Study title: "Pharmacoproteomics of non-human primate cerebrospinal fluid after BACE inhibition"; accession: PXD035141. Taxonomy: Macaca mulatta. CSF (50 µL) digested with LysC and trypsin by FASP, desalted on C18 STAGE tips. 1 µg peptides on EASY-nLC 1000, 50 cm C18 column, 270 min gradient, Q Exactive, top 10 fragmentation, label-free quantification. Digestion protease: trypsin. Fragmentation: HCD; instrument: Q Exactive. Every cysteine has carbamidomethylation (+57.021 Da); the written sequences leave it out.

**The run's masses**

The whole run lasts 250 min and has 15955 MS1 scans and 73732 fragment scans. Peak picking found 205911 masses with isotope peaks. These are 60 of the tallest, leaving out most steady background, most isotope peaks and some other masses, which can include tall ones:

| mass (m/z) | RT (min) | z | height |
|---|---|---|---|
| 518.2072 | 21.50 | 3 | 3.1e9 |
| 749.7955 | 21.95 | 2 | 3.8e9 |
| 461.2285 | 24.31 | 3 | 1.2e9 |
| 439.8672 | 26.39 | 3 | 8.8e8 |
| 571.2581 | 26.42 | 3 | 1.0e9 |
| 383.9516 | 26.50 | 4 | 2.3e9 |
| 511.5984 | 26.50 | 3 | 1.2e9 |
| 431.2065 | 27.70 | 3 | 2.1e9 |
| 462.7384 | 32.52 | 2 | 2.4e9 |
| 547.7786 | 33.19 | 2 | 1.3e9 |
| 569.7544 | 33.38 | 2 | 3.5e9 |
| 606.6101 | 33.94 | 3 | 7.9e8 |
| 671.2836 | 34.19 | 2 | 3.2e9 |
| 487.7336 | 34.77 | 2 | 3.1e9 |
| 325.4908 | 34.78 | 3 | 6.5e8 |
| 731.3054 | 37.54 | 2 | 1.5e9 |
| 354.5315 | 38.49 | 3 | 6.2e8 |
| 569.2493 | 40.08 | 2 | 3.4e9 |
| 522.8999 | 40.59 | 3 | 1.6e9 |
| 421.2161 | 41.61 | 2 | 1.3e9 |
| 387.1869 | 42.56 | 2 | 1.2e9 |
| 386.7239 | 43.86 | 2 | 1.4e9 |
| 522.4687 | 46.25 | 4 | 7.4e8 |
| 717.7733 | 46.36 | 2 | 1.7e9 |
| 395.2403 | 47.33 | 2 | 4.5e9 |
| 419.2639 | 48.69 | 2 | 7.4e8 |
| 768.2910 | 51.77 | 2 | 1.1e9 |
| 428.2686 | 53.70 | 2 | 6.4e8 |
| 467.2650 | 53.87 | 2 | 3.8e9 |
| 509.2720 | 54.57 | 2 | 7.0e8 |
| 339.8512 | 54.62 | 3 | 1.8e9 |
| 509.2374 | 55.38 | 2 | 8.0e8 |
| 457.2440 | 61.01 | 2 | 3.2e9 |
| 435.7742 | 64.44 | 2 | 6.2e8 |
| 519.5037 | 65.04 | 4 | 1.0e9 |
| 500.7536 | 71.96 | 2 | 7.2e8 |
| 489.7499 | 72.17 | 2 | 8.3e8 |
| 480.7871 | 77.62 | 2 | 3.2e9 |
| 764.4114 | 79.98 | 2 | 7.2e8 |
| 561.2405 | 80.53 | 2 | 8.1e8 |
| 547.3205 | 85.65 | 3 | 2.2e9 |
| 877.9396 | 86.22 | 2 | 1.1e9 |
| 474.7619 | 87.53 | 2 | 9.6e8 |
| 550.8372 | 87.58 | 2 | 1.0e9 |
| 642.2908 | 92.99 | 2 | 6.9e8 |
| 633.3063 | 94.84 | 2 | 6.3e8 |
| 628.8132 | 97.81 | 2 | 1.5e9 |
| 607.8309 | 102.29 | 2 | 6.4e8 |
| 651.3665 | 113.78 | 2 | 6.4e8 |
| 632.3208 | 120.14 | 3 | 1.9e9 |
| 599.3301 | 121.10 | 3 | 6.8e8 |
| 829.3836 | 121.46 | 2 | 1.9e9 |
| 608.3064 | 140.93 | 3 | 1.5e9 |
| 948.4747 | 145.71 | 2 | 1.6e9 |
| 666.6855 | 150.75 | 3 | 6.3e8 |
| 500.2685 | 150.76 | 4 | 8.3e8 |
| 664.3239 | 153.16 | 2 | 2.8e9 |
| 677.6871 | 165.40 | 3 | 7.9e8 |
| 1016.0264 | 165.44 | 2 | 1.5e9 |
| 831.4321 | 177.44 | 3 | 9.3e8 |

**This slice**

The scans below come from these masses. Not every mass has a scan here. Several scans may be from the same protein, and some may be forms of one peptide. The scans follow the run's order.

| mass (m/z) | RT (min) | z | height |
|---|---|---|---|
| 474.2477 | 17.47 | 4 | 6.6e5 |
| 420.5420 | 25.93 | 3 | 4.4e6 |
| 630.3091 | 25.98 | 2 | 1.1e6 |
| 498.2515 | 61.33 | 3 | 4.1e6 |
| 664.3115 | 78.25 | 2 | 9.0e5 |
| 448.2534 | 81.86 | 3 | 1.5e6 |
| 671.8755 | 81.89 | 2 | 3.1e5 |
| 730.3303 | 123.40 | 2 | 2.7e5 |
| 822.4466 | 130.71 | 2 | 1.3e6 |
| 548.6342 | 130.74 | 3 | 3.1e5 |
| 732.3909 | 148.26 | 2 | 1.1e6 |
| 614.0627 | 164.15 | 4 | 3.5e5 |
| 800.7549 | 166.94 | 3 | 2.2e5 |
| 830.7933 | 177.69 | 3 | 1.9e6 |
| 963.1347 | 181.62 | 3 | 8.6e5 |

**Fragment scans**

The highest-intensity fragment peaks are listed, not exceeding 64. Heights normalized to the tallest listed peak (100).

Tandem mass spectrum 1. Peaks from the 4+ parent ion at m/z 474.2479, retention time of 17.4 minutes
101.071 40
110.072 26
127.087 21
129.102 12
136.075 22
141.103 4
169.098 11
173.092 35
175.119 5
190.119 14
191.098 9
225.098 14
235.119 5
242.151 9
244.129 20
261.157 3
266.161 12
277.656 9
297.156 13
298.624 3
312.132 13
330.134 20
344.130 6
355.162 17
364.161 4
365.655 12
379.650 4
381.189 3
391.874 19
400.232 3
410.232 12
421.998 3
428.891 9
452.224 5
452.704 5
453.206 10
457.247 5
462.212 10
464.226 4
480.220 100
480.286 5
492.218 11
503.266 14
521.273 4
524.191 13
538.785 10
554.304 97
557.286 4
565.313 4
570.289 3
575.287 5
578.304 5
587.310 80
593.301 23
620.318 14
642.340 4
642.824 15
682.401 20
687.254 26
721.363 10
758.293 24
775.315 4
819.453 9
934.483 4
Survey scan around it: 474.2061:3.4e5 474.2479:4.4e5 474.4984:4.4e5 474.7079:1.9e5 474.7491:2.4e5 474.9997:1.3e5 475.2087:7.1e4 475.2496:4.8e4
Peptide candidates: {"HSSPALQPAADHKPGPGAR": 0.99}
Peak labels:
m/z 101.071: immonium Q
m/z 110.072: immonium H
m/z 141.103: int. PA-CO
m/z 169.098: int. PA
m/z 175.119: y1
m/z 225.098: b2
m/z 242.151: int. LQ
m/z 266.161: int. HK
m/z 277.656: y6^2
m/z 297.156: b6^2
m/z 312.132: b3
m/z 355.162: int. PAAD
m/z 381.189: int. DHK
m/z 391.874: y12^3
m/z 400.232: y4
m/z 410.232: y8^2
m/z 452.224: a5
m/z 457.247: y5
m/z 462.212: b5-H2O
m/z 480.220: b5
m/z 492.218: int. PAADH
m/z 503.266: y10^2
m/z 538.785: y11^2
m/z 554.304: y6
m/z 565.313: a6
m/z 575.287: b6-H2O
m/z 578.304: y12-H2O^2
m/z 587.310: y12^2
m/z 593.301: b6
m/z 620.318: int. PAADHK
m/z 642.340: y13-H2O^2
m/z 642.824: y13-NH3^2
m/z 682.401: y7
m/z 721.363: b7
m/z 819.453: y8
m/z 934.483: y9

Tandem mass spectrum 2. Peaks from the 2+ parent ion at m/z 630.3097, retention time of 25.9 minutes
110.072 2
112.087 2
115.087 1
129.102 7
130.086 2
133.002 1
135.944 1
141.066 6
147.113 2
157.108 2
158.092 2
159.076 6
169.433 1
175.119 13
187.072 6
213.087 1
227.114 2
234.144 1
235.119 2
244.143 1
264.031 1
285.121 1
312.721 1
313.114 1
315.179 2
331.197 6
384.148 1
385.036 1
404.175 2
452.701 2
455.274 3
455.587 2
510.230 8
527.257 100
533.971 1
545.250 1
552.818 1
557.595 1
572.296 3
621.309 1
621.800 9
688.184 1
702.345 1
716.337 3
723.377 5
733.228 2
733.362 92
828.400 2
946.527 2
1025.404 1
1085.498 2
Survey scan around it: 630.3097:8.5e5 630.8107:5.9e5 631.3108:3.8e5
Peptide candidates: {"RSAPDPGFQER": 0.99}
Peak labels:
m/z 112.087: immonium R-NH3
m/z 141.066: int. SA-H2O
m/z 157.108: y1-H2O
m/z 158.092: y1-NH3
m/z 159.076: int. SA
m/z 175.119: y1
m/z 213.087: int. PD
m/z 227.114: b2-NH3
m/z 244.143: b2
m/z 315.179: b3
m/z 510.230: b5-NH3
m/z 527.257: b5
m/z 621.309: prec-H2O^2
m/z 621.800: prec-NH3^2
m/z 716.337: y6-NH3
m/z 733.362: y6
m/z 828.400: b8
m/z 1085.498: b10

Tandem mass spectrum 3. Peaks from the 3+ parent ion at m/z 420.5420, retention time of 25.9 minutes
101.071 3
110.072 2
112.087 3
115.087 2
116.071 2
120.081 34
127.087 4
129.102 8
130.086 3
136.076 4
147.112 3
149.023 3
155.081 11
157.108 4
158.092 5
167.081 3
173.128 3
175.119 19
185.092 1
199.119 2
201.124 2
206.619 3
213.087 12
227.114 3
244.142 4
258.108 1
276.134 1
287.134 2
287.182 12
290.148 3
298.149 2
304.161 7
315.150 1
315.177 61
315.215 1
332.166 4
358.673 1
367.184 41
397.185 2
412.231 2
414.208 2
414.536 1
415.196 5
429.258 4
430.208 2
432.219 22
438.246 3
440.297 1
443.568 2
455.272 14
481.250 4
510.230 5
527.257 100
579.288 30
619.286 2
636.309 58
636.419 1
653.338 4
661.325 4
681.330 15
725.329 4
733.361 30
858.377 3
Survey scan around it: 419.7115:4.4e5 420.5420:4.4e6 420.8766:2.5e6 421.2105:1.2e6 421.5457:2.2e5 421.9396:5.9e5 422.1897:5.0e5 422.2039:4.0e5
The same neutral mass as scan 2, at another charge and at about the same time. The peaks in common include that scan's b2, b3, b5, y1 and y6.
Peptide candidates: {"RSAPDPGFQER": 0.99}
Peak labels:
m/z 101.071: immonium Q
m/z 112.087: immonium R-NH3
m/z 120.081: immonium F
m/z 127.087: int. PG-CO
m/z 155.081: int. PG
m/z 157.108: y1-H2O
m/z 158.092: b3^2
m/z 175.119: y1
m/z 185.092: int. PD-CO
m/z 206.619: b4^2
m/z 213.087: int. PD
m/z 227.114: b2-NH3
m/z 244.142: b2
m/z 258.108: int. QE
m/z 276.134: int. FQ
m/z 287.134: y2-NH3
m/z 287.182: a3
m/z 290.148: y4^2
m/z 298.149: b3-NH3
m/z 304.161: y2
m/z 315.177: b3
m/z 332.166: b7-H2O^2
m/z 358.673: y6-NH3^2
m/z 367.184: y6^2
m/z 412.231: b4
m/z 414.208: y3-H2O
m/z 414.536: prec-H2O^3
m/z 415.196: y3-NH3
m/z 430.208: int. PGFQ
m/z 432.219: y3
m/z 510.230: b5-NH3
m/z 527.257: b5
m/z 579.288: y4
m/z 619.286: y5-NH3
m/z 636.309: y5
m/z 653.338: a7
m/z 681.330: b7
m/z 733.361: y6

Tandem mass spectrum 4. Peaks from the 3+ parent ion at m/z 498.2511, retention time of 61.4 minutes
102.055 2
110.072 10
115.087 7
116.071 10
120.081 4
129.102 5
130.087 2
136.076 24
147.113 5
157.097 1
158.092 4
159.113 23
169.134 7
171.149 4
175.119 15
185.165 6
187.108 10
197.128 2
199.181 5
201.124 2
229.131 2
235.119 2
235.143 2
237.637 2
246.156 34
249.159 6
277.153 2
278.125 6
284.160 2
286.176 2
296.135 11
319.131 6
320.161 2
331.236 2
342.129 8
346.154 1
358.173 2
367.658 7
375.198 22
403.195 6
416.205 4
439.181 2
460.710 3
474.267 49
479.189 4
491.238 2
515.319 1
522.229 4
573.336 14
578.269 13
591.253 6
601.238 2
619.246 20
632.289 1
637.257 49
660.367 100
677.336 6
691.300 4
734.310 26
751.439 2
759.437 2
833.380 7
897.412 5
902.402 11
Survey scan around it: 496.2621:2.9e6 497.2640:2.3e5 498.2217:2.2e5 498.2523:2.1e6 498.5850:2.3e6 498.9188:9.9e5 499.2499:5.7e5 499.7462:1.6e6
Peptide candidates: {"ASHPEDPVSVVEAR": 0.99}
Peak labels:
m/z 102.055: immonium E
m/z 110.072: immonium H
m/z 158.092: y1-NH3
m/z 159.113: int. VS-CO
m/z 169.134: int. PV-CO
m/z 175.119: y1
m/z 187.108: int. VS
m/z 197.128: int. PV
m/z 229.131: y2-NH3
m/z 235.119: int. HP
m/z 237.637: y4^2
m/z 246.156: y2
m/z 278.125: b3-H2O
m/z 284.160: int. PVS
m/z 286.176: int. VSV
m/z 296.135: b3
m/z 319.131: b6^2
m/z 342.129: int. PED
m/z 358.173: y3-NH3
m/z 367.658: b7^2
m/z 375.198: y3
m/z 439.181: int. PEDP
m/z 460.710: b9^2
m/z 474.267: y4
m/z 479.189: int. HPED
m/z 522.229: b5
m/z 573.336: y5
m/z 619.246: b6-H2O
m/z 637.257: b6
m/z 660.367: y6
m/z 734.310: b7
m/z 759.437: y7
m/z 833.380: b8
m/z 902.402: b9-H2O

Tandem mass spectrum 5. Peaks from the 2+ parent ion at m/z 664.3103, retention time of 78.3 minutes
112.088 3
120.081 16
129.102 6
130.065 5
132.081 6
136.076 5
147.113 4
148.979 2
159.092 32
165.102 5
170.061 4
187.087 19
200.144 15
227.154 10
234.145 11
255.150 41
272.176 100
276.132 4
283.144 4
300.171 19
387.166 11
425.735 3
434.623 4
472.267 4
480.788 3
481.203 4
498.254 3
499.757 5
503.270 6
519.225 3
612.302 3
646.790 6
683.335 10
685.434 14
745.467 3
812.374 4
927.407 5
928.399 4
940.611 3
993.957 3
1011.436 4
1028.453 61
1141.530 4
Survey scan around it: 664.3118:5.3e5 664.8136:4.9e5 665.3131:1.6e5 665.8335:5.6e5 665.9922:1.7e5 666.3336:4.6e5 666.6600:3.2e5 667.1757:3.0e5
Peptide candidates: {"WITDEANTYSK": 0.99}
Peak labels:
m/z 129.102: y1-H2O
m/z 136.076: immonium Y
m/z 147.113: y1
m/z 159.092: immonium W
m/z 234.145: y2
m/z 272.176: a2
m/z 300.171: b2
m/z 498.254: y4
m/z 612.302: y5
m/z 683.335: y6
m/z 812.374: y7
m/z 927.407: y8
m/z 1011.436: y9-NH3
m/z 1028.453: y9
m/z 1141.530: y10

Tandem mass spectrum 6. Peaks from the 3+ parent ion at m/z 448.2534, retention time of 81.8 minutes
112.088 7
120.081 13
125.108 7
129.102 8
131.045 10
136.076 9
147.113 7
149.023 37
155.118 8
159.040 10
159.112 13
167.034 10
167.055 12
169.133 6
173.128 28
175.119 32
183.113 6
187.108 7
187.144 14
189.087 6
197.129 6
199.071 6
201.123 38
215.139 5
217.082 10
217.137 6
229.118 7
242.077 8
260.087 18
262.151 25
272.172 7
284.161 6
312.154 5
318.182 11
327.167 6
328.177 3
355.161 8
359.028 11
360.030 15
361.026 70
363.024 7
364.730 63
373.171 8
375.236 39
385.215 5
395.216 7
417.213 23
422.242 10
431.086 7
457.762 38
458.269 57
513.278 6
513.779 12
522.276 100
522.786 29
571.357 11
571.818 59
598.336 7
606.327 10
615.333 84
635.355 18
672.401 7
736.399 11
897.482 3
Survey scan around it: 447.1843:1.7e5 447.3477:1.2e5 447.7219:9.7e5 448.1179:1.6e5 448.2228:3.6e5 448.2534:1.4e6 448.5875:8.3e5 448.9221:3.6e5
Peptide candidates: {"LSVEADINGLRR": 0.99}
Peak labels:
m/z 112.088: immonium R-NH3
m/z 159.112: int. SV-CO
m/z 173.128: a2
m/z 175.119: y1
m/z 183.113: b2-H2O
m/z 187.108: int. SV
m/z 201.123: b2
m/z 229.118: int. VE
m/z 364.730: y6^2
m/z 422.242: y7^2
m/z 457.762: y8^2
m/z 513.278: y9-H2O^2
m/z 571.818: y10^2
m/z 598.336: y5-NH3
m/z 606.327: y11-H2O^2
m/z 615.333: y11^2
m/z 897.482: y8-NH3

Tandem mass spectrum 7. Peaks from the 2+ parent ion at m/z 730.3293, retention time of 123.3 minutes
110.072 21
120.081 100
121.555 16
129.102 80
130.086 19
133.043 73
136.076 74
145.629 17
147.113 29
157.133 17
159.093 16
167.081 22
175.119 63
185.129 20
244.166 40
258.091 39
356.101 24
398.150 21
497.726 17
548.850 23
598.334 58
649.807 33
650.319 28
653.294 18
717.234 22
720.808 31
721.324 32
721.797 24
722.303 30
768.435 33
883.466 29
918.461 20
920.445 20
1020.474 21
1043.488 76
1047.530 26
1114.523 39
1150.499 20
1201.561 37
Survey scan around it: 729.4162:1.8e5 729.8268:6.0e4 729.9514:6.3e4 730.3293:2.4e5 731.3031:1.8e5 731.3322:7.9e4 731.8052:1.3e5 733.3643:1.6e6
Peptide candidates: {"CPSACDGLYFLR as its M+1 isotope": 0.99}
Peak labels:
m/z 120.081: immonium F
m/z 133.043: a1
m/z 136.076: immonium Y
m/z 175.119: y1
m/z 258.091: b2
m/z 398.150: b4-H2O
m/z 598.334: y4
m/z 649.807: y11^2
m/z 721.324: prec-NH3^2
m/z 768.435: y6
m/z 883.466: y7
m/z 1043.488: y8
m/z 1114.523: y9
m/z 1201.561: y10

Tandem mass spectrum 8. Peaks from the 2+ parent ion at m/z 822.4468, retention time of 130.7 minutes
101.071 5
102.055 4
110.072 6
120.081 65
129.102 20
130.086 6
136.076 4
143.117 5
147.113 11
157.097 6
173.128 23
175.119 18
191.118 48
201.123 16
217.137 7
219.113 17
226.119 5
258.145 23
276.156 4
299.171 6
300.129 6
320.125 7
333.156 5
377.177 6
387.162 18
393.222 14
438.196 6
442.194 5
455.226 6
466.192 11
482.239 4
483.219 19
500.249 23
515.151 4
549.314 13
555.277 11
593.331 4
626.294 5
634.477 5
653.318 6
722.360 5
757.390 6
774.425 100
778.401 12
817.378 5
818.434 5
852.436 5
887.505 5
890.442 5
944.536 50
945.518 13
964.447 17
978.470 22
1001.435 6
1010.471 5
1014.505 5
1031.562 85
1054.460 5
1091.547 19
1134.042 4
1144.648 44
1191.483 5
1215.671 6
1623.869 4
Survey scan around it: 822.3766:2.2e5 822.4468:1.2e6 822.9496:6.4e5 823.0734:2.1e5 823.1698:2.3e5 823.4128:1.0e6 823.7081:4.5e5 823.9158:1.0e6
Peptide candidates: {"LSNNALSGLPQGVFAR": 0.99}
Peak labels:
m/z 101.071: immonium Q
m/z 120.081: immonium F
m/z 129.102: int. GV-CO
m/z 157.097: int. GV
m/z 173.128: a2
m/z 175.119: y1
m/z 191.118: int. FA-CO
m/z 201.123: b2
m/z 219.113: int. FA
m/z 226.119: int. PQ
m/z 258.145: int. LSG
m/z 299.171: int. NAL
m/z 300.129: int. NNA
m/z 387.162: int. SNNA
m/z 393.222: y3
m/z 482.239: b5-H2O
m/z 483.219: b5-NH3
m/z 500.249: b5
m/z 549.314: y5
m/z 757.390: b8
m/z 774.425: y7
m/z 887.505: y8
m/z 944.536: y9
m/z 1031.562: y10
m/z 1144.648: y11
m/z 1215.671: y12

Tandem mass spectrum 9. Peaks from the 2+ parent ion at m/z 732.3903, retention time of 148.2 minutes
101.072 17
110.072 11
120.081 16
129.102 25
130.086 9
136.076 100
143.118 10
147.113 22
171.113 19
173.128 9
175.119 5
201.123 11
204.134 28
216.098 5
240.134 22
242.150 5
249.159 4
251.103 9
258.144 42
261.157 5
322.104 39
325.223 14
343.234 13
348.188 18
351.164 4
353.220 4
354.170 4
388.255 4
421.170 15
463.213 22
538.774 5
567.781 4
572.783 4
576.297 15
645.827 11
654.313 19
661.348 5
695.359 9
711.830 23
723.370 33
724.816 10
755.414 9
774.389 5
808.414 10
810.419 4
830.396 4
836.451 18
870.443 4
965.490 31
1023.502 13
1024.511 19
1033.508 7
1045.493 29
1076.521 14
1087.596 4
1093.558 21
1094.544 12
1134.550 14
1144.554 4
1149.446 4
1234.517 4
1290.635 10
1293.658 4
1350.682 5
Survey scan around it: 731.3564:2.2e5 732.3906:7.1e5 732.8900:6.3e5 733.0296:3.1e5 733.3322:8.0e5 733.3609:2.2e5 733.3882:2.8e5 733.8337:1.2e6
Peptide candidates: {"LGSLQELFLDSNK": 0.99}
Peak labels:
m/z 101.072: immonium Q
m/z 120.081: immonium F
m/z 129.102: y1-H2O
m/z 130.086: y1-NH3
m/z 143.118: a2
m/z 147.113: y1
m/z 171.113: b2
m/z 240.134: b3-H2O
m/z 258.144: b3
m/z 261.157: y2
m/z 348.188: y3
m/z 353.220: b4-H2O
m/z 463.213: y4
m/z 538.774: y9-NH3^2
m/z 576.297: y5
m/z 723.370: y6
m/z 836.451: y7
m/z 965.490: y8
m/z 1076.521: y9-NH3
m/z 1093.558: y9
m/z 1293.658: y11
m/z 1350.682: y12

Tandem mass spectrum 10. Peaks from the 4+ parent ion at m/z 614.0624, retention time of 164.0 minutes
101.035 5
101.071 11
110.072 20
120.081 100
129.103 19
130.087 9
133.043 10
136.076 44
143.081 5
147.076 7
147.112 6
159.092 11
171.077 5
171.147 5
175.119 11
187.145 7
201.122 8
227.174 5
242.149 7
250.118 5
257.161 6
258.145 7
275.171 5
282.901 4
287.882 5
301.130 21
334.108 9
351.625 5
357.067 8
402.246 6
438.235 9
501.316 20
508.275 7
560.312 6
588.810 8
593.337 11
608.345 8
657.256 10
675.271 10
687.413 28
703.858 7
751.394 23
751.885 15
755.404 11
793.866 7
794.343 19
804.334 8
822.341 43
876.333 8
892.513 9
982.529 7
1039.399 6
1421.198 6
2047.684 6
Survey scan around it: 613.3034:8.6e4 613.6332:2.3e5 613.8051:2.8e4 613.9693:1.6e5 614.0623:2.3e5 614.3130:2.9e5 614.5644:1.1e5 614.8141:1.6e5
Peptide candidates: {"YHTDTGFLQTLGHNLFGLYQK": 0.99}
Peak labels:
m/z 101.071: immonium Q
m/z 110.072: immonium H
m/z 120.081: immonium F
m/z 129.103: y1-H2O
m/z 130.087: y1-NH3
m/z 136.076: immonium Y
m/z 147.112: y1
m/z 242.149: int. LQ
m/z 257.161: y2-H2O
m/z 258.145: y2-NH3
m/z 275.171: y2
m/z 301.130: b2
m/z 438.235: y3
m/z 588.810: y10^2
m/z 608.345: y5
m/z 657.256: b6-H2O
m/z 675.271: b6
m/z 751.394: y13-NH3^2
m/z 755.404: y6
m/z 794.343: a7
m/z 804.334: b7-H2O
m/z 822.341: b7
m/z 982.529: y8

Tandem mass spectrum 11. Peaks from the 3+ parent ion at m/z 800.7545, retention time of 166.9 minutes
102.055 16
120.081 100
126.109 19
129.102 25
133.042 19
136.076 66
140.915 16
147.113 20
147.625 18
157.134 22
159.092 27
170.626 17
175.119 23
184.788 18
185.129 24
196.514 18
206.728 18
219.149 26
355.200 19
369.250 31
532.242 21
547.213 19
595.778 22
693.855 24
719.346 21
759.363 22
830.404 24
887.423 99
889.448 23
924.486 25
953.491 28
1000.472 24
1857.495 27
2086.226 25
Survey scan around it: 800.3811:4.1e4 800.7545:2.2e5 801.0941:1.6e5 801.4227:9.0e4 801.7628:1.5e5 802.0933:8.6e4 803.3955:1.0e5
Peptide candidates: {"AIIAWMEKNPFVLGANLNGGER": 0.90}
Peak labels:
m/z 102.055: immonium E
m/z 120.081: immonium F
m/z 157.134: a2
m/z 159.092: immonium W
m/z 175.119: y1
m/z 185.129: b2
m/z 369.250: b4
m/z 532.242: y5
m/z 759.363: y7
m/z 830.404: y8
m/z 887.423: y9

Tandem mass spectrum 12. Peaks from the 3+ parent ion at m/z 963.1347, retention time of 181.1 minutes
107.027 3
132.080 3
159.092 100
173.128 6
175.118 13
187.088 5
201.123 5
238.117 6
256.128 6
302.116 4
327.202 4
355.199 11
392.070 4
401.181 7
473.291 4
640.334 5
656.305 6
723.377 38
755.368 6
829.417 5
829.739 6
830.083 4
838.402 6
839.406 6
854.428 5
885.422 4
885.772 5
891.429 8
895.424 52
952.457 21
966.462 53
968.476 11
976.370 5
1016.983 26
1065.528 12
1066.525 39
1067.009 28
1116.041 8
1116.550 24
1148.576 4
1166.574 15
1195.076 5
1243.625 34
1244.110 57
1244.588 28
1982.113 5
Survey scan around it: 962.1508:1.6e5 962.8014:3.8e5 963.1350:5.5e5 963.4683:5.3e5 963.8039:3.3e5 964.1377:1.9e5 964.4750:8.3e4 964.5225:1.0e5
Peptide candidates: {"GQVGGEINVEMDAAP[Oxidation]GVDLSRILNEMR as its M+1 isotope": 0.35, "GQVGGEINVEMDAAPGVDLSRILNEM[Oxidation]R as its M+1 isotope": 0.15, "another sequence or form": 0.50}
These differ only in where the modification sits.
Peak labels for the first candidate:
m/z 175.118: y1
m/z 256.128: int. AAP[Oxidation]
m/z 327.202: int. INV
m/z 755.368: b8
m/z 829.417: y15^2
m/z 854.428: b9
m/z 952.457: y17^2
m/z 966.462: b10-NH3
m/z 1016.983: y18^2
m/z 1066.525: y19^2
m/z 1244.588: y22^2

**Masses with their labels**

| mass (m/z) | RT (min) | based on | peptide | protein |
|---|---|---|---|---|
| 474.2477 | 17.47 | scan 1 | HSSPALQPAADHKPGPGAR | MAN1A1 |
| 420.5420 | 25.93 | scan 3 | RSAPDPGFQER | DPP7 |
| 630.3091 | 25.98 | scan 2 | RSAPDPGFQER | DPP7 |
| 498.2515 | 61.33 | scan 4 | ASHPEDPVSVVEAR | DPP7 |
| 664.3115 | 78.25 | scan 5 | WITDEANTYSK | Fibrinogen C-terminal domain-containing protein (G7ME81) |
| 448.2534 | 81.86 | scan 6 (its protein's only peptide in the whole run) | LSVEADINGLRR | KRT17 of Homo sapiens (or a close relative), a contaminant (rests on one peptide) |
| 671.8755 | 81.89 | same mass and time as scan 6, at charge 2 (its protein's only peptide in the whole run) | LSVEADINGLRR | KRT17 of Homo sapiens (or a close relative), a contaminant (rests on one peptide) |
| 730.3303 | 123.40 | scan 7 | CPSACDGLYFLR as its M+1 isotope | Fibrinogen C-terminal domain-containing protein (G7ME81) |
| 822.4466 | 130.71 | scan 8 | LSNNALSGLPQGVFAR | Carboxypeptidase N subunit 2 (G7MKA1) |
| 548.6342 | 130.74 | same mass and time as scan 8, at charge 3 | LSNNALSGLPQGVFAR | Carboxypeptidase N subunit 2 (G7MKA1) |
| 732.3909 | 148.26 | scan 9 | LGSLQELFLDSNK | Carboxypeptidase N subunit 2 (G7MKA1) |
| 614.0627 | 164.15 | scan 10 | YHTDTGFLQTLGHNLFGLYQK | Fibrinogen C-terminal domain-containing protein (G7ME81) |
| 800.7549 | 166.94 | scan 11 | AIIAWMEKNPFVLGANLNGGER | AEBP1 |
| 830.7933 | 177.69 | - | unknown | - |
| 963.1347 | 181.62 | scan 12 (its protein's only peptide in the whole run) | GQVGGEINVEMDAAP[Oxidation]GVDLSRILNEMR as its M+1 isotope (only a guess) | KRT17 of Homo sapiens (or a close relative), a contaminant, if the peptide is right (rests on one peptide) |

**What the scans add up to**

- Scans 2, 3 and 4: 2 peptides of Dipeptidyl peptidase 2 (DPP7, H9EXB4). These scans cover residues 24-34 and 449-462 of its 492 residues.
- Scans 5, 7 and 10: 3 peptides of Fibrinogen C-terminal domain-containing protein (EGK_01516, G7ME81). These scans cover residues 17-27, 48-59 and 169-189 of its 313 residues.
- Scans 8 and 9: 2 peptides of Carboxypeptidase N subunit 2 (EGK_12232, G7MKA1). These scans cover residues 200-228 of its 545 residues.